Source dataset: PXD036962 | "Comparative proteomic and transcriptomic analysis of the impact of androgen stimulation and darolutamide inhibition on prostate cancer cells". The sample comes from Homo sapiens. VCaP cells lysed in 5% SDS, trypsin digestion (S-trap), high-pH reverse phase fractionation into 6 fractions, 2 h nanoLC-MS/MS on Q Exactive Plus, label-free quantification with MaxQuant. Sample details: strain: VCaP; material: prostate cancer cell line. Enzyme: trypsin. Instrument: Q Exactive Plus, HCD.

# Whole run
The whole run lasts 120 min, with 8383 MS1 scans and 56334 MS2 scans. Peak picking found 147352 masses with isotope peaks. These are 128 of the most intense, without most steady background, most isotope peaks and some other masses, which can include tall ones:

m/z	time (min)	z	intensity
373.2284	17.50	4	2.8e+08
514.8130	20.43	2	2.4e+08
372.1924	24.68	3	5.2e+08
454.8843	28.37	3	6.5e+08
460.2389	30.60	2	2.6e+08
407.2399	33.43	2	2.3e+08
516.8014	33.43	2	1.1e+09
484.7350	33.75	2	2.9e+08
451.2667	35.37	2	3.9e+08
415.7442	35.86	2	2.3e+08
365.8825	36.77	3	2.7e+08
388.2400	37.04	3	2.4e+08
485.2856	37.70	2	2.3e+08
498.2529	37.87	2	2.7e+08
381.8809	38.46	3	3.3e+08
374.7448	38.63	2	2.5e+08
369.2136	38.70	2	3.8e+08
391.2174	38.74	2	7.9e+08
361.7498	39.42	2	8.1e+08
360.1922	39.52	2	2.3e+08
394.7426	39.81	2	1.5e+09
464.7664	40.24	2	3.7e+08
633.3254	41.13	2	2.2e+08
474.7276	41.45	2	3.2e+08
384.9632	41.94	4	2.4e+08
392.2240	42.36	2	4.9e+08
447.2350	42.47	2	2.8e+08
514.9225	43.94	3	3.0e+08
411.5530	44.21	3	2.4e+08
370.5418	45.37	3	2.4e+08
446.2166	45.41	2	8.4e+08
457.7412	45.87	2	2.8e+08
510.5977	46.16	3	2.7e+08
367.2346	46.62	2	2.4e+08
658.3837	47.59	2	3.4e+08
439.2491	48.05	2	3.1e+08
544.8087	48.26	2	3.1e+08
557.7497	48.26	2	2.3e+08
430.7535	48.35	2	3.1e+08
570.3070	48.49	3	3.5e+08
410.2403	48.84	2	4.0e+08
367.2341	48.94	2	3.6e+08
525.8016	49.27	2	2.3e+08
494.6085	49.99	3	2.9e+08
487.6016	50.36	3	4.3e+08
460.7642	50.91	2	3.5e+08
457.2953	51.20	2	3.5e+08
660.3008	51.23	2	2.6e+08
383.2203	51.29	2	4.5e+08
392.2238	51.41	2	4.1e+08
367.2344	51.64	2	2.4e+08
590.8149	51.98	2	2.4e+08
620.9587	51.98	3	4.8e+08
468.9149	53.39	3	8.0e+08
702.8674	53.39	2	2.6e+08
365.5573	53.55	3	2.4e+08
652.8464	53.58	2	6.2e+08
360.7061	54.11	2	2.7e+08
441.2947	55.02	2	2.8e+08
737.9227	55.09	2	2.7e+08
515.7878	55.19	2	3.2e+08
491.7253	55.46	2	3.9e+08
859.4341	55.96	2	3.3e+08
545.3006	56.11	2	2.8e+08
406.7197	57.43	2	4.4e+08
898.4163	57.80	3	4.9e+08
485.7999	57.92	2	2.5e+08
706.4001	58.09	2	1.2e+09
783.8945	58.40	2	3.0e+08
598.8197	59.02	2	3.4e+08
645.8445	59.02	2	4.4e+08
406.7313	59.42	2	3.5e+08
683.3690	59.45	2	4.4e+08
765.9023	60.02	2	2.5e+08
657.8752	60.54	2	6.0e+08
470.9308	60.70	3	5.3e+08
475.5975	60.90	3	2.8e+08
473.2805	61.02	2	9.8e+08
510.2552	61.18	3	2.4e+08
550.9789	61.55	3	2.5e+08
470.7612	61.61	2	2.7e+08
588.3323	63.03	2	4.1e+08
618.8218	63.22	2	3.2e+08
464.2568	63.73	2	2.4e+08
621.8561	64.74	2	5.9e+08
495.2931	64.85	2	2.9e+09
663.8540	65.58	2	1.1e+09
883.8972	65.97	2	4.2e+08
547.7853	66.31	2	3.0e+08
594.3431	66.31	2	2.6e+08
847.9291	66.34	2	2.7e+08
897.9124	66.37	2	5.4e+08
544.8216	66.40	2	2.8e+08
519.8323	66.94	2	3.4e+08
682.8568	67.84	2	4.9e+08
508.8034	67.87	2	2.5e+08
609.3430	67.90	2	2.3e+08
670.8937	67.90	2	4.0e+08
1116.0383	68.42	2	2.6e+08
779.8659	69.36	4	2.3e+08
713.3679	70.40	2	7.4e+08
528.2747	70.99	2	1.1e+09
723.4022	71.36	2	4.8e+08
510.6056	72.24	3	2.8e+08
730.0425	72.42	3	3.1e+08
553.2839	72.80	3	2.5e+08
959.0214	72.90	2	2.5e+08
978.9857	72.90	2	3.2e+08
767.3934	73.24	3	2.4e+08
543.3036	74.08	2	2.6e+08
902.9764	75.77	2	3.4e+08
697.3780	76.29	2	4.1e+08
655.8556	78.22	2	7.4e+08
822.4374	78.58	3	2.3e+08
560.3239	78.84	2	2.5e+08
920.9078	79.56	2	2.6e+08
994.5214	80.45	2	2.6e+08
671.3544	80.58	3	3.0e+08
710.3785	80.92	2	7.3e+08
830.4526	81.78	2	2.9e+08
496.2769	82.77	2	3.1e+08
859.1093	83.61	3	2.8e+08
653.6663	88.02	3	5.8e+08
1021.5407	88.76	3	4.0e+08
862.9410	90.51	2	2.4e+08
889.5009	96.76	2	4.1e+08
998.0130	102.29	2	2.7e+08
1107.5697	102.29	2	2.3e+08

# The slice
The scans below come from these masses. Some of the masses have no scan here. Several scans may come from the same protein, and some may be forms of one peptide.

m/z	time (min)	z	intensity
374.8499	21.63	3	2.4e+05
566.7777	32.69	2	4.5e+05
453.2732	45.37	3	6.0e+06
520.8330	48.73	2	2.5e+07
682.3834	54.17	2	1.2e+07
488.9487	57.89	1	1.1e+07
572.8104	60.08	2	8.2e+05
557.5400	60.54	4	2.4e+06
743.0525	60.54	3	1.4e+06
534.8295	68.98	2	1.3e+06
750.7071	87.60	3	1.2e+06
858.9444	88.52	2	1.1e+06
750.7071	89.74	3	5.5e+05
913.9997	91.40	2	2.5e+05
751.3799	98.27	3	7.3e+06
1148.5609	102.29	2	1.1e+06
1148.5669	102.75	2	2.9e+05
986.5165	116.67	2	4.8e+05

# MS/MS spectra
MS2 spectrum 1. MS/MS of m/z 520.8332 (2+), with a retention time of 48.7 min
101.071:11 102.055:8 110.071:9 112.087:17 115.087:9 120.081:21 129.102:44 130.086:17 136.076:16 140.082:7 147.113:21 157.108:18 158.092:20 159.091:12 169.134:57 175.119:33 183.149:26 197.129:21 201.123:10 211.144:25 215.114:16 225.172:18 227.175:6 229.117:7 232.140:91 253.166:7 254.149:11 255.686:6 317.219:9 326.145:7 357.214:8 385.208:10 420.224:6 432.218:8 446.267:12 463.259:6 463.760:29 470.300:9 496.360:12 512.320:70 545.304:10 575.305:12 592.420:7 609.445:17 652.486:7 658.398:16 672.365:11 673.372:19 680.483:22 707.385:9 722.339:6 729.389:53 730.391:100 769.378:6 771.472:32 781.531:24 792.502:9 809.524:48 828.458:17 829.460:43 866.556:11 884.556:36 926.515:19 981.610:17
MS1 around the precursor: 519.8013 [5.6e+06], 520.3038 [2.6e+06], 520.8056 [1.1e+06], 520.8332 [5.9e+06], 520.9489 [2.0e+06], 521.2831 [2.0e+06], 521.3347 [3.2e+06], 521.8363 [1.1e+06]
Proposed peptides:
- RIILLAEGR: 0.99
Peak identities: 102.055 [immonium E], 112.087 [immonium R-NH3], 157.108 [y1-H2O], 158.092 [y1-NH3], 175.119 [y1], 215.114 [y2-NH3], 232.140 [y2], 253.166 [b2-NH3], 432.218 [y4], 496.360 [b4], 512.320 [precursor-NH3++], 545.304 [y5], 592.420 [b5-NH3], 609.445 [b5], 652.486 [a6], 680.483 [b6], 771.472 [y7], 781.531 [a7], 792.502 [b7-NH3], 809.524 [b7], 884.556 [y8]

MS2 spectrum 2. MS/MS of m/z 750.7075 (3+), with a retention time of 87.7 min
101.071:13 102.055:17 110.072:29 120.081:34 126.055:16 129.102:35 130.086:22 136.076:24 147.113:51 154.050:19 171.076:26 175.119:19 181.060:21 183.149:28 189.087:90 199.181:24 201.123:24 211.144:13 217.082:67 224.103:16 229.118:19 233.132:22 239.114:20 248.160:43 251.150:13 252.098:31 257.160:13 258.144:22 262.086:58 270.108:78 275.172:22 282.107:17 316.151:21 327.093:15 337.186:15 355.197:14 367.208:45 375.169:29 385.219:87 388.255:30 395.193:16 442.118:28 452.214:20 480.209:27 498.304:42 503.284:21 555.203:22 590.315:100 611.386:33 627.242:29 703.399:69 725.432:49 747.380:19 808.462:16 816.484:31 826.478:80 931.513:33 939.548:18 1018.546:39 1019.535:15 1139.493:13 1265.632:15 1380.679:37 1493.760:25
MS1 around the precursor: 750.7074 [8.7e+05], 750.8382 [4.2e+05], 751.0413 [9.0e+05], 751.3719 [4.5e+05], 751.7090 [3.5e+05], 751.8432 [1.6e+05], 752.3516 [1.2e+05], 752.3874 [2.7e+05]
Proposed peptides:
- DGPLNM(ox)ILDDGGD(-h2o)LTNLIHTK: 0.40
- DGPLNM(ox)ILDD(-h2o)GGDLTNLIHTK: 0.35
- DGPLNM(ox)ILD(-h2o)DGGDLTNLIHTK: 0.10
Same sequence; the site is what is uncertain.
Peak identities (best match): 110.072 [immonium H], 129.102 [y1-H2O], 130.086 [y1-NH3], 147.113 [y1], 183.149 [int PL-CO], 201.123 [int LD-CO], 211.144 [int PL], 229.118 [int LD], 239.114 [int HT], 248.160 [y2], 251.150 [int IH], 252.098 [b3-H2O], 262.086 [int NM(ox)], 270.108 [b3], 327.093 [int DGGD(-h2o)], 367.208 [y3-H2O], 375.169 [int LNM(ox)], 385.219 [y3], 480.209 [b5-NH3], 498.304 [y4], 611.386 [y5], 627.242 [b6-NH3], 725.432 [y6], 747.380 [y14++], 808.462 [y7-H2O], 826.478 [y7], 1139.493 [b11-H2O], 1380.679 [y13], 1493.760 [y14]

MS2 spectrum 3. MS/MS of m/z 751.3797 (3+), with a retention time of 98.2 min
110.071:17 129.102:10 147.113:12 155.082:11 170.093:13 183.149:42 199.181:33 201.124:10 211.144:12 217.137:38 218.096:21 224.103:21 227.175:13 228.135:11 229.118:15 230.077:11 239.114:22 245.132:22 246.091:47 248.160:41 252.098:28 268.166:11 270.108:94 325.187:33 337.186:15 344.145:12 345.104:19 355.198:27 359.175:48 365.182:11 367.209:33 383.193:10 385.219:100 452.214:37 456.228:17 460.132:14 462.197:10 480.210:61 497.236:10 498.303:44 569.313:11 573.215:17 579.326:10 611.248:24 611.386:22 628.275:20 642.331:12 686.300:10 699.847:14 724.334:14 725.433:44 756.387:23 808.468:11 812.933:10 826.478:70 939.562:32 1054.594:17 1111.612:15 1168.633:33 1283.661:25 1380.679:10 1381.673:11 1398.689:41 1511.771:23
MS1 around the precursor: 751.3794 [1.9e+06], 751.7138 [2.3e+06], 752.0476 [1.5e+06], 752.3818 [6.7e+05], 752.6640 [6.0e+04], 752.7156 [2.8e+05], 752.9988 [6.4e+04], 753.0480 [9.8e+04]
Proposed peptides:
- DGPLNMILDDGGDLTNLIHTK: 0.99
Peak identities: 110.071 [immonium H], 129.102 [y1-H2O], 147.113 [y1], 155.082 [int GP], 183.149 [int PL-CO], 199.181 [int IL-CO], 201.124 [int LD-CO], 211.144 [int PL], 217.137 [int MI-CO], 218.096 [int NM-CO], 227.175 [int IL], 228.135 [int LN], 229.118 [int LD], 230.077 [int DGG], 239.114 [int HT], 245.132 [int MI], 246.091 [int NM], 248.160 [y2], 252.098 [b3-H2O], 268.166 [int GPL], 270.108 [b3], 325.187 [int PLN], 344.145 [int LDD], 345.104 [int DDGG], 355.198 [a4], 359.175 [int LNM], 365.182 [b4-H2O], 367.209 [y3-H2O], 383.193 [b4], 385.219 [y3], 456.228 [int PLNM], 480.210 [b5-NH3], 497.236 [b5], 498.303 [y4], 569.313 [int PLNMI], 611.248 [b6-NH3], 611.386 [y5], 628.275 [b6], 642.331 [y12++], 699.847 [y13++], 724.334 [b7-NH3], 725.433 [y6], 756.387 [y14++], 808.468 [y7-H2O], 812.933 [y15++], 826.478 [y7], 939.562 [y8], 1054.594 [y9], 1111.612 [y10], 1168.633 [y11], 1283.661 [y12], 1380.679 [y13-H2O], 1381.673 [y13-H2O isotope], 1398.689 [y13], 1511.771 [y14]

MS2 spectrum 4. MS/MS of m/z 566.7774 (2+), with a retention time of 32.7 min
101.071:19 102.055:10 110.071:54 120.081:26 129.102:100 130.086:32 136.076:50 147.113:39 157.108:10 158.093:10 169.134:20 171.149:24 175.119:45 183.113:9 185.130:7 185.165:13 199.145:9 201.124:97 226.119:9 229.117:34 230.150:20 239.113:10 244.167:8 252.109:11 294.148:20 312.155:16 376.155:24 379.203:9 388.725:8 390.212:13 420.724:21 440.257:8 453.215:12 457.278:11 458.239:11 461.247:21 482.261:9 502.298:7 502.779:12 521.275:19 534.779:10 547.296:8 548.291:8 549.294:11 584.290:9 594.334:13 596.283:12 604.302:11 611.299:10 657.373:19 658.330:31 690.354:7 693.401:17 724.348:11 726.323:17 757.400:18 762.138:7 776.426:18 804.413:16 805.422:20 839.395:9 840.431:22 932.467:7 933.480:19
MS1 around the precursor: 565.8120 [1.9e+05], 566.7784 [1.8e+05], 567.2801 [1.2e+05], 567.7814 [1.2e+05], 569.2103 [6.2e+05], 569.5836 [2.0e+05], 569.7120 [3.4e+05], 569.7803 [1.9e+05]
Proposed peptides:
- DLM(ox)VHNIM(ox)K: 0.99
Peak identities: 110.071 [immonium H], 129.102 [y1-H2O], 130.086 [y1-NH3], 147.113 [y1], 201.124 [a2], 229.117 [b2], 230.150 [y2-CH4SO], 294.148 [y2], 312.155 [b3-CH4SO], 376.155 [b3], 379.203 [y6++], 457.278 [y4-CH4SO], 521.275 [y4], 534.779 [precursor-CH4SO++], 594.334 [y5-CH4SO], 658.330 [y5], 693.401 [y6-CH4SO], 726.323 [b6], 757.400 [y6], 839.395 [b7]

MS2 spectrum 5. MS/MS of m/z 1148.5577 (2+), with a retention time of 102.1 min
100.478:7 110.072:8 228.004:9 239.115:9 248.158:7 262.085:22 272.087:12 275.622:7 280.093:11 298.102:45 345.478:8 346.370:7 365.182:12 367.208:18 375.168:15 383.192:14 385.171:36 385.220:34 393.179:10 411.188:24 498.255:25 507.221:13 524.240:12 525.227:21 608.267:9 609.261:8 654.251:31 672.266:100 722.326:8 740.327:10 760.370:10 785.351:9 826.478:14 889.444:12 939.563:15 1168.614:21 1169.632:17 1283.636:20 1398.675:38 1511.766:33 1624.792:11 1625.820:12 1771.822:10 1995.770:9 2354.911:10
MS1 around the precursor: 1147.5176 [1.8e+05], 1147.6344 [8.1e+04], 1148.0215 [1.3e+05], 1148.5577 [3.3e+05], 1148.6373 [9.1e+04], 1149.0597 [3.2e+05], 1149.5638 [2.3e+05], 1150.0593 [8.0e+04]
Compared with scan 3, this peptide measures about 43.98 Da heavier. Recurring here: scan 3's y2, y3, y7, y8, y11, y12, y13 and y14. Moved by the same mass: that scan's b6 to 672.266.
Proposed peptides:
- (fo)-DGPLNM(ox)ILDDGGDLTNLIHTK: 0.90
Peak identities: 110.072 [immonium H], 239.115 [int HT], 248.158 [y2], 262.085 [int NM(ox)], 280.093 [b3-H2O], 298.102 [b3], 367.208 [y3-H2O], 375.168 [int LNM(ox)], 383.192 [a4], 385.220 [y3], 393.179 [b4-H2O], 411.188 [b4], 507.221 [b5-H2O], 525.227 [b5], 608.267 [b6-CH4SO], 654.251 [b6-H2O], 672.266 [b6], 785.351 [b7], 826.478 [y7], 939.563 [y8], 1168.614 [y11], 1283.636 [y12], 1398.675 [y13], 1511.766 [y14]

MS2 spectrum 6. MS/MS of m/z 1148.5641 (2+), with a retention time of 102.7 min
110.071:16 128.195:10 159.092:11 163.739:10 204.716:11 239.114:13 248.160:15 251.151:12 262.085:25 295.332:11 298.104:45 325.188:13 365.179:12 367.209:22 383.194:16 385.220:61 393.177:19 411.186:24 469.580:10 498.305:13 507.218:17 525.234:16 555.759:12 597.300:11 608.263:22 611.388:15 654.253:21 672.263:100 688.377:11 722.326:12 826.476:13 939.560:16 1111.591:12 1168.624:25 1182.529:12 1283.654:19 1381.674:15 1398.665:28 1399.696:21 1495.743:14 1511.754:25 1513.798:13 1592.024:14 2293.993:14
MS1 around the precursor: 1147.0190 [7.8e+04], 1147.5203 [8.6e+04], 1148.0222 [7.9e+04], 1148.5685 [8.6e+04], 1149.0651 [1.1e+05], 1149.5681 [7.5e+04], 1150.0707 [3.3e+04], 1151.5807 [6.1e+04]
The same precursor as scan 5. Shared peaks include that scan's y2, y3, y7, y8, y11, y12, y13 and y14.
Proposed peptides:
- (fo)-DGPLNM(ox)ILDDGGDLTNLIHTK: 0.90
Peak identities: 110.071 [immonium H], 239.114 [int HT], 248.160 [y2], 251.151 [int IH], 262.085 [int NM(ox)], 298.104 [b3], 325.188 [int PLN], 367.209 [y3-H2O], 383.194 [a4], 385.220 [y3], 393.177 [b4-H2O], 411.186 [b4], 498.305 [y4], 507.218 [b5-H2O], 525.234 [b5], 608.263 [b6-CH4SO], 611.388 [y5], 654.253 [b6-H2O], 672.263 [b6], 826.476 [y7], 939.560 [y8], 1111.591 [y10], 1168.624 [y11], 1283.654 [y12], 1381.674 [y13-NH3], 1398.665 [y13], 1511.754 [y14]

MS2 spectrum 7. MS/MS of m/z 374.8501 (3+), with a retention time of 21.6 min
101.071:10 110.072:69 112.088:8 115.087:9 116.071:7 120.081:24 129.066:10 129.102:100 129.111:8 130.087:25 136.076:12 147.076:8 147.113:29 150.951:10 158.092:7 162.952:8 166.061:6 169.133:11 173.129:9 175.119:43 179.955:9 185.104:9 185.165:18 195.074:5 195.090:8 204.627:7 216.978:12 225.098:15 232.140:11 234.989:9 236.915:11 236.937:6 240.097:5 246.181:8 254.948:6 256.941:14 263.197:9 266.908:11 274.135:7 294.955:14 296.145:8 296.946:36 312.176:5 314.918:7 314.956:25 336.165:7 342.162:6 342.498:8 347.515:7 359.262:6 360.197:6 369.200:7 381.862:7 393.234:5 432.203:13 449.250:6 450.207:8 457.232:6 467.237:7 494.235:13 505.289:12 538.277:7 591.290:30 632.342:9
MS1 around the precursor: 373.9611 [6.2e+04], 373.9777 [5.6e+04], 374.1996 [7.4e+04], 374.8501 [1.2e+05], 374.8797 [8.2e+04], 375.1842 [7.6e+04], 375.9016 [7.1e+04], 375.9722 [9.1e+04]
Proposed peptides:
- QQM(ox)KPTW(diox)R: 0.40
Peak identities: 101.071 [a1], 112.088 [immonium R-NH3], 158.092 [y1-NH3], 175.119 [y1], 240.097 [b2-NH3], 296.145 [y4++], 360.197 [y5++], 494.235 [y3], 591.290 [y4]

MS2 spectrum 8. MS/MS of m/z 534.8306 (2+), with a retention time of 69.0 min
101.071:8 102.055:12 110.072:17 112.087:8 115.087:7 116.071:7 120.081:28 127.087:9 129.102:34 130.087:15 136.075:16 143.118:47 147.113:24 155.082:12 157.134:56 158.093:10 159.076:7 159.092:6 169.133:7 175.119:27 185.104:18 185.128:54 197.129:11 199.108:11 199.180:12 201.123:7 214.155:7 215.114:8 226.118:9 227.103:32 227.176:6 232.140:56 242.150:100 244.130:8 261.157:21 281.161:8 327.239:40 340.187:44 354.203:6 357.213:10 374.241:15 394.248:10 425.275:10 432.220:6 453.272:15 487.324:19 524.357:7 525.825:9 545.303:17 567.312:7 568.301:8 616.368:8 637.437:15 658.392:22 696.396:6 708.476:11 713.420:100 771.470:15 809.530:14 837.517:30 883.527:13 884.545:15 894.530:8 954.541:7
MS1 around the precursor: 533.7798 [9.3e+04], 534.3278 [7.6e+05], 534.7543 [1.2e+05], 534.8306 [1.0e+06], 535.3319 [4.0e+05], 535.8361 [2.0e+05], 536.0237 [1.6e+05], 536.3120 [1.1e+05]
Against scan 1, this peptide measures about 27.99 Da heavier. Shared peaks include scan 1's y1, y2, y4, y5, y7 and y8. Shifted by that mass: that scan's b4 to 524.357, b5 to 637.437, b6 to 708.476, b7 to 837.517.
Proposed peptides:
- (fo)-RIILLAEGR: 0.85
Peak identities: 102.055 [immonium E], 112.087 [immonium R-NH3], 158.093 [y1-NH3], 175.119 [y1], 185.104 [b1], 215.114 [y2-NH3], 232.140 [y2], 281.161 [b2-NH3], 394.248 [b3-NH3], 432.220 [y4], 524.357 [b4], 525.825 [precursor-H2O++], 545.303 [y5], 637.437 [b5], 658.392 [y6], 708.476 [b6], 771.470 [y7], 837.517 [b7], 884.545 [y8], 894.530 [b8]

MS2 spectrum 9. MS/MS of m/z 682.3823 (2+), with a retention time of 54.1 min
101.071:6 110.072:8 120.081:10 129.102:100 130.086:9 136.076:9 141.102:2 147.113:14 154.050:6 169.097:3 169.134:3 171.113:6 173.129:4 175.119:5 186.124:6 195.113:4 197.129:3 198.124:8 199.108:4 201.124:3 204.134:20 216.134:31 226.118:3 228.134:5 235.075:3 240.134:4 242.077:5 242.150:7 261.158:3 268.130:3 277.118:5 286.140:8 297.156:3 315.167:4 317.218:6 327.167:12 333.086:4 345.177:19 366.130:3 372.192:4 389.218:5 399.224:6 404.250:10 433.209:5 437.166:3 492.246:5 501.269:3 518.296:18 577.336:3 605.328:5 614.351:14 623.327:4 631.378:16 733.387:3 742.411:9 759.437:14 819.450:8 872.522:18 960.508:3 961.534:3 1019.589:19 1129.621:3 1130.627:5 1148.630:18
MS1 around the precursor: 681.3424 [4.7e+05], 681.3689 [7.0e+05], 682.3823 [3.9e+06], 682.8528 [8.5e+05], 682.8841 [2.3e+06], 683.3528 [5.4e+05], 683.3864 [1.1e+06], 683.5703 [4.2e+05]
Proposed peptides:
- SKEFLQINSLGK: 0.99
Peak identities: 101.071 [immonium Q], 120.081 [immonium F], 129.102 [y1-H2O], 130.086 [y1-NH3], 147.113 [y1], 171.113 [int LG], 173.129 [int SL-CO], 186.124 [y2-H2O], 198.124 [b2-H2O], 199.108 [b2-NH3], 201.124 [int SL], 204.134 [y2], 216.134 [b2], 228.134 [int IN], 242.150 [int LQ], 261.158 [int FL], 277.118 [int EF], 297.156 [int INS-H2O], 315.167 [int INS], 317.218 [y3], 327.167 [b3-H2O], 345.177 [b3], 389.218 [int FLQ], 404.250 [y4], 492.246 [b4], 501.269 [y5-NH3], 518.296 [y5], 577.336 [a5], 605.328 [b5], 614.351 [y6-NH3], 631.378 [y6], 733.387 [b6], 742.411 [y7-NH3], 759.437 [y7], 872.522 [y8], 960.508 [b8], 1019.589 [y9], 1130.627 [y10-H2O], 1148.630 [y10]

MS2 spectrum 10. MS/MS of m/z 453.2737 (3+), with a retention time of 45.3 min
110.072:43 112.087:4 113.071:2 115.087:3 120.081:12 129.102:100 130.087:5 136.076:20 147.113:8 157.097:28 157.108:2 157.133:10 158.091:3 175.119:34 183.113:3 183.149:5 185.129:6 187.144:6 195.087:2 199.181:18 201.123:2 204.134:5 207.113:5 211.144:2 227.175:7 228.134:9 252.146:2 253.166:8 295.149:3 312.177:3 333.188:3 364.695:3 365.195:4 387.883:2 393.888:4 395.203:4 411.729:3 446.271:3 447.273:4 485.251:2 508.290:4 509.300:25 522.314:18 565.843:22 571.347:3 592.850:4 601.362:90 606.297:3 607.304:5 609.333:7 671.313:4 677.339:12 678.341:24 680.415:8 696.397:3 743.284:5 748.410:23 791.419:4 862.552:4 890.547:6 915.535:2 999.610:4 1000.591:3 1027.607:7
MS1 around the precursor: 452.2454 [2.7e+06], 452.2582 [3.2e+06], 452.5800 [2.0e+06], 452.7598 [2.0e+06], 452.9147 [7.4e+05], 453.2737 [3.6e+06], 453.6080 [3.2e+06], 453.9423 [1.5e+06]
Proposed peptides:
- GVALLRPEPLHR: 0.99
Peak identities: 110.072 [immonium H], 112.087 [immonium R-NH3], 129.102 [a2], 157.097 [b2], 157.108 [y1-H2O], 157.133 [int AL-CO], 158.091 [y1-NH3], 175.119 [y1], 183.149 [int PL-CO], 185.129 [int AL], 199.181 [int LL-CO], 211.144 [int PL], 227.175 [int LL], 228.134 [b3], 295.149 [y2-NH3], 312.177 [y2], 447.273 [precursor-H2O+++], 509.300 [y8++], 522.314 [y4], 565.843 [y9++], 592.850 [y10-NH3++], 601.362 [y10++], 748.410 [y6], 915.535 [b9-H2O]

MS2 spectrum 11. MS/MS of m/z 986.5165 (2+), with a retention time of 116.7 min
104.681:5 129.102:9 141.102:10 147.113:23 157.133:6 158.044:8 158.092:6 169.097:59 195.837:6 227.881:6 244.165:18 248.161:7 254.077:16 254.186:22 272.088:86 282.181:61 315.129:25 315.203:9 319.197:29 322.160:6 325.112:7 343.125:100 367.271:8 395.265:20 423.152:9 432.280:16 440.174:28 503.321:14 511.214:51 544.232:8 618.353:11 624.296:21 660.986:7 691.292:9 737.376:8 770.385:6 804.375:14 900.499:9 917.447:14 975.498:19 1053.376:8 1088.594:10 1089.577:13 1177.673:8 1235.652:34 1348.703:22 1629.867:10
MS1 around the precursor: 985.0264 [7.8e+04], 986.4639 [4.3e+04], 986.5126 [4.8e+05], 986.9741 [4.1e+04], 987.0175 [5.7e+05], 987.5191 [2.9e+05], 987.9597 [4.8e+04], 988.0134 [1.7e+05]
Proposed peptides:
- (fo)-ENAPAIIFIDEIDAIATK: 0.90
Peak identities: 129.102 [y1-H2O], 141.102 [int AP-CO], 147.113 [y1], 158.044 [b1], 169.097 [int AP], 248.161 [y2], 254.077 [b2-H2O], 272.088 [b2], 282.181 [int PAI], 315.129 [a3], 319.197 [y3], 325.112 [b3-H2O], 343.125 [b3], 395.265 [int PAII], 423.152 [b4-NH3], 432.280 [y4], 440.174 [b4], 503.321 [y5], 511.214 [b5], 618.353 [y6], 624.296 [b6], 737.376 [b7], 975.498 [y9], 1088.594 [y10], 1235.652 [y11]

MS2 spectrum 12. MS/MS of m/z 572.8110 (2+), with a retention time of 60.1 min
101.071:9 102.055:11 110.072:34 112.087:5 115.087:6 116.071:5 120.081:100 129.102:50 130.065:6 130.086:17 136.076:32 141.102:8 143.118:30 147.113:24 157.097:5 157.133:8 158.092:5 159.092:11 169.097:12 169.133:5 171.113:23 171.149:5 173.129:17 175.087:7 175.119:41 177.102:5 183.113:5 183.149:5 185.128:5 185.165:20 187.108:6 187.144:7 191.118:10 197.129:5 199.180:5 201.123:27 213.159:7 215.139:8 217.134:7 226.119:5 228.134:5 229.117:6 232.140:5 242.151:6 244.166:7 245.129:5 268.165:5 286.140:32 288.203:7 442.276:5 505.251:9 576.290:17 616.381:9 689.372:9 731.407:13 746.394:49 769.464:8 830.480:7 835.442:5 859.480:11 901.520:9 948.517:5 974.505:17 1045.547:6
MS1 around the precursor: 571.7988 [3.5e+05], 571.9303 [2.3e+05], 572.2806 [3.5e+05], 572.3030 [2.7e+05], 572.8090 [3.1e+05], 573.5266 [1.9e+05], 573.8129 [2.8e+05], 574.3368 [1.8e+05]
Proposed peptides:
- VADIGLAAW(ox)GR: 0.75
Peak identities: 112.087 [immonium R-NH3], 143.118 [a2], 158.092 [y1-NH3], 159.092 [immonium W], 171.113 [b2], 175.119 [y1], 232.140 [y2], 242.151 [int GLA], 286.140 [b3], 505.251 [y4], 576.290 [y5], 689.372 [y6], 746.394 [y7], 859.480 [y8], 974.505 [y9], 1045.547 [y10]

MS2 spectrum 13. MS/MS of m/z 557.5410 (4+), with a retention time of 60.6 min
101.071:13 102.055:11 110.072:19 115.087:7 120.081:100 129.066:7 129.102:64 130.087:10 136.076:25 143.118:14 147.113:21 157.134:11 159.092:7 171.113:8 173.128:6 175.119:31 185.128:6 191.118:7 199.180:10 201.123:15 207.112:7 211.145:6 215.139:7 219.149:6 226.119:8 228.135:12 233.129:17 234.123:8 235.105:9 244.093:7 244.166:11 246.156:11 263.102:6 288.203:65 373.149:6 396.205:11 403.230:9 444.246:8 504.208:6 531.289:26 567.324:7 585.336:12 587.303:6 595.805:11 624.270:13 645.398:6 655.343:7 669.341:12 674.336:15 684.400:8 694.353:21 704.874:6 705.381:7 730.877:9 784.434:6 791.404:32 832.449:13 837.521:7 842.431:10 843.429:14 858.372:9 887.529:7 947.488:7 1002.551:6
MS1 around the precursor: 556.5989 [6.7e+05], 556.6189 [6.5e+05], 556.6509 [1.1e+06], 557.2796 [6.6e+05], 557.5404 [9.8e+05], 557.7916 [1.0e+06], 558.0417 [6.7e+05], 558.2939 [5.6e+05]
Proposed peptides:
- KINETFVDKDFVPYQDIR: 0.99
Peak identities: 101.071 [immonium Q], 102.055 [immonium E], 120.081 [immonium F], 136.076 [immonium Y], 175.119 [y1], 228.135 [int IN], 244.093 [int NE], 263.102 [int DF], 288.203 [y2], 396.205 [y6++], 403.230 [y3], 504.208 [int PYQD], 531.289 [y4], 595.805 [b10++], 669.341 [b11++], 694.353 [y5], 791.404 [y6], 832.449 [b7], 947.488 [b8]

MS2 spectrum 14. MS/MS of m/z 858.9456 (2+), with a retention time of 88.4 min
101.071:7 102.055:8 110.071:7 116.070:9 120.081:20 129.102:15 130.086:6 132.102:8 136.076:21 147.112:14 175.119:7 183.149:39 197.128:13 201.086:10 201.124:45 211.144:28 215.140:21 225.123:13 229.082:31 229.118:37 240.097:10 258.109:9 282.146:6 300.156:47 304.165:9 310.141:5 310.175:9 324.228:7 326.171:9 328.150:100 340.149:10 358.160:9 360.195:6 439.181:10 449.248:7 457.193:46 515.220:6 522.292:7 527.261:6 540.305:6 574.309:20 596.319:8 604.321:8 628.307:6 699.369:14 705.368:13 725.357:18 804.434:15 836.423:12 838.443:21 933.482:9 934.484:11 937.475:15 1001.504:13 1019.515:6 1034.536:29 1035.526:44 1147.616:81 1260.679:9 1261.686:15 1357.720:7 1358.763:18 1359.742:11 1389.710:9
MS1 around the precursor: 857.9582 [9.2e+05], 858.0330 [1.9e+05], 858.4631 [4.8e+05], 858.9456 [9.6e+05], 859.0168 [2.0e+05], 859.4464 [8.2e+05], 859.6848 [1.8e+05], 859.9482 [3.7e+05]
Proposed peptides:
- (fo)-EAVELPLTHFELYK: 0.80
Peak identities: 102.055 [immonium E], 110.071 [immonium H], 120.081 [immonium F], 129.102 [y1-H2O], 130.086 [y1-NH3], 136.076 [immonium Y], 147.112 [y1], 183.149 [int LP-CO], 197.128 [int LT-H2O], 201.086 [a2], 201.124 [int VE-CO], 211.144 [int LP], 215.140 [int LT], 229.082 [b2], 229.118 [int VE], 300.156 [a3], 310.141 [b3-H2O], 310.175 [y2], 324.228 [int LPL], 328.150 [b3], 439.181 [b4-H2O], 449.248 [int PLTH], 457.193 [b4], 515.220 [int THFE], 527.261 [int HFEL], 574.309 [y9++], 596.319 [int PLTHF], 699.369 [y5], 725.357 [int PLTHFE], 836.423 [y6], 937.475 [y7], 1147.616 [y9], 1260.679 [y10], 1389.710 [b12-H2O]

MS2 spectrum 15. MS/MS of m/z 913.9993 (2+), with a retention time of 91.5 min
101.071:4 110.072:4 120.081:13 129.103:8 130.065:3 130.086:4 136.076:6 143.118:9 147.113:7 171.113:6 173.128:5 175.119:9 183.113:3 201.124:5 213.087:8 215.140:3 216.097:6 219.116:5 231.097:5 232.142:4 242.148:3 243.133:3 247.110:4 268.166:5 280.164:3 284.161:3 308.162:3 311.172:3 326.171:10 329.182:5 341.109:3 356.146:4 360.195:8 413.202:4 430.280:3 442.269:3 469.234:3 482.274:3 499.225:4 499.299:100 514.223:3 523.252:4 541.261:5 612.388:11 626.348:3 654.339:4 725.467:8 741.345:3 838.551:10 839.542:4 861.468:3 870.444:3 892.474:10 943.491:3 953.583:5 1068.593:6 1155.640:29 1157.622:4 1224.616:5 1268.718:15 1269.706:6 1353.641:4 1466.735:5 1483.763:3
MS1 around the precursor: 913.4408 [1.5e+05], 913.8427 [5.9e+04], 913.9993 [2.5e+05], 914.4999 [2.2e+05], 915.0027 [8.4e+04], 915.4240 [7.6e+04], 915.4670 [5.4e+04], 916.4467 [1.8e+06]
Proposed peptides:
- ETLSQISDDLLIPGLGR: 0.99
Peak identities: 101.071 [immonium Q], 143.118 [int GL-CO], 171.113 [int GL], 173.128 [int LS-CO], 175.119 [y1], 183.113 [int LS-H2O], 201.124 [int LS], 213.087 [b2-H2O], 215.140 [int TL], 216.097 [int SQ], 231.097 [b2], 232.142 [y2], 242.148 [int QI], 268.166 [int IPG], 311.172 [int LSQ-H2O], 326.171 [b3-H2O], 329.182 [int LSQ], 413.202 [b4-H2O], 442.269 [int LSQI], 482.274 [y5-NH3], 499.299 [y5], 541.261 [b5-H2O], 612.388 [y6], 626.348 [y12-NH3++], 654.339 [b6-H2O], 725.467 [y7], 838.551 [y8], 953.583 [y9], 1068.593 [y10], 1155.640 [y11], 1268.718 [y12]

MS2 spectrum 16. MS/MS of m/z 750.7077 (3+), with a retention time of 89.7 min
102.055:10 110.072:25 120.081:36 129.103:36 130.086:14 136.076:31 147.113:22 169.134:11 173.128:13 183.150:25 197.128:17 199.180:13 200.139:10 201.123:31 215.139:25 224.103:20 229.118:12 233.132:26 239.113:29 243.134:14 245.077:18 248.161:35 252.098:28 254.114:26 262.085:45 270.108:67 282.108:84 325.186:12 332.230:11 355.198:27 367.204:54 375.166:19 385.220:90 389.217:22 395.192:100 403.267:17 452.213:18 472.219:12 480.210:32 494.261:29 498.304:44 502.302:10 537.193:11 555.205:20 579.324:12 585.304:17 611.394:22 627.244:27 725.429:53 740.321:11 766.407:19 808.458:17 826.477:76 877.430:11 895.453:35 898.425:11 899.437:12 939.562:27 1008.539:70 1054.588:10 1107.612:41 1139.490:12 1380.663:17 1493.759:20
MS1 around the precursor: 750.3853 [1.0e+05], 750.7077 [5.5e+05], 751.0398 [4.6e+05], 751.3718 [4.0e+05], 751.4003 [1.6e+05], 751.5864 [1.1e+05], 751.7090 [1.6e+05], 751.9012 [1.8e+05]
Proposed peptides:
- DGPLNM(ox)ILD(-h2o)DGGDLTNLIHTK: 0.40
- DGPLNM(ox)ILDD(-h2o)GGDLTNLIHTK: 0.40
Same sequence; the site is what is uncertain.
Peak identities (best match): 110.072 [immonium H], 129.103 [y1-H2O], 130.086 [y1-NH3], 147.113 [y1], 197.128 [int LT-H2O], 201.123 [int DL-CO], 215.139 [int LT], 229.118 [int DL], 239.113 [int HT], 248.161 [y2], 252.098 [b3-H2O], 262.085 [int NM(ox)], 270.108 [b3], 325.186 [int PLN], 367.204 [y3-H2O], 375.166 [int LNM(ox)], 385.220 [y3], 472.219 [int PLNM(ox)], 480.210 [b5-NH3], 498.304 [y4], 585.304 [int PLNM(ox)I], 611.394 [y5], 627.244 [b6-NH3], 725.429 [y6], 740.321 [b7-NH3], 808.458 [y7-H2O], 826.477 [y7], 939.562 [y8], 1054.588 [y9], 1139.490 [b11], 1380.663 [y13], 1493.759 [y14]

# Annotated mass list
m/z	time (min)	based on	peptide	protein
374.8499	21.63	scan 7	QQM(ox)KPTW(diox)R (only a guess)	PM20D2, if the peptide is right
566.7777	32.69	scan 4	DLM(ox)VHNIM(ox)K	NOP9
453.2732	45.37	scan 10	GVALLRPEPLHR	ABHD16A
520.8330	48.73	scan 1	RIILLAEGR	AHCY
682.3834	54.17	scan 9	SKEFLQINSLGK	GSTT2B (or a close relative)
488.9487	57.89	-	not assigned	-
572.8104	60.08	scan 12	VADIGLAAW(ox)GR (uncertain)	AHCY, if the peptide is right
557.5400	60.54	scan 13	KINETFVDKDFVPYQDIR	PPIL4
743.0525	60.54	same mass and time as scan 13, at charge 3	KINETFVDKDFVPYQDIR	PPIL4
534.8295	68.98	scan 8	(fo)-RIILLAEGR	AHCY
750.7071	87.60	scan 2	DGPLNM(ox)ILDDGGD(-h2o)LTNLIHTK (site uncertain)	AHCY
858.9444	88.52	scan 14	(fo)-EAVELPLTHFELYK (uncertain)	PSMC4, if the peptide is right
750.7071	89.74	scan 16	DGPLNM(ox)ILD(-h2o)DGGDLTNLIHTK (site uncertain)	AHCY
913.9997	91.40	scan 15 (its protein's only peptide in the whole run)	ETLSQISDDLLIPGLGR	DENND1B (rests on one peptide)
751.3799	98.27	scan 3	DGPLNMILDDGGDLTNLIHTK	AHCY
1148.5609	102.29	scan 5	(fo)-DGPLNM(ox)ILDDGGDLTNLIHTK	AHCY
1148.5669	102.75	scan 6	(fo)-DGPLNM(ox)ILDDGGDLTNLIHTK	AHCY
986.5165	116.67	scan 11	(fo)-ENAPAIIFIDEIDAIATK	PSMC4

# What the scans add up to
- Scans 1, 2, 3, 5, 6, 8 and 16: 2 peptides of Adenosylhomocysteinase (AHCY, P23526). These scans cover residues 122-142 and 335-343 of its 432 residues. Scan 12 may belong here too.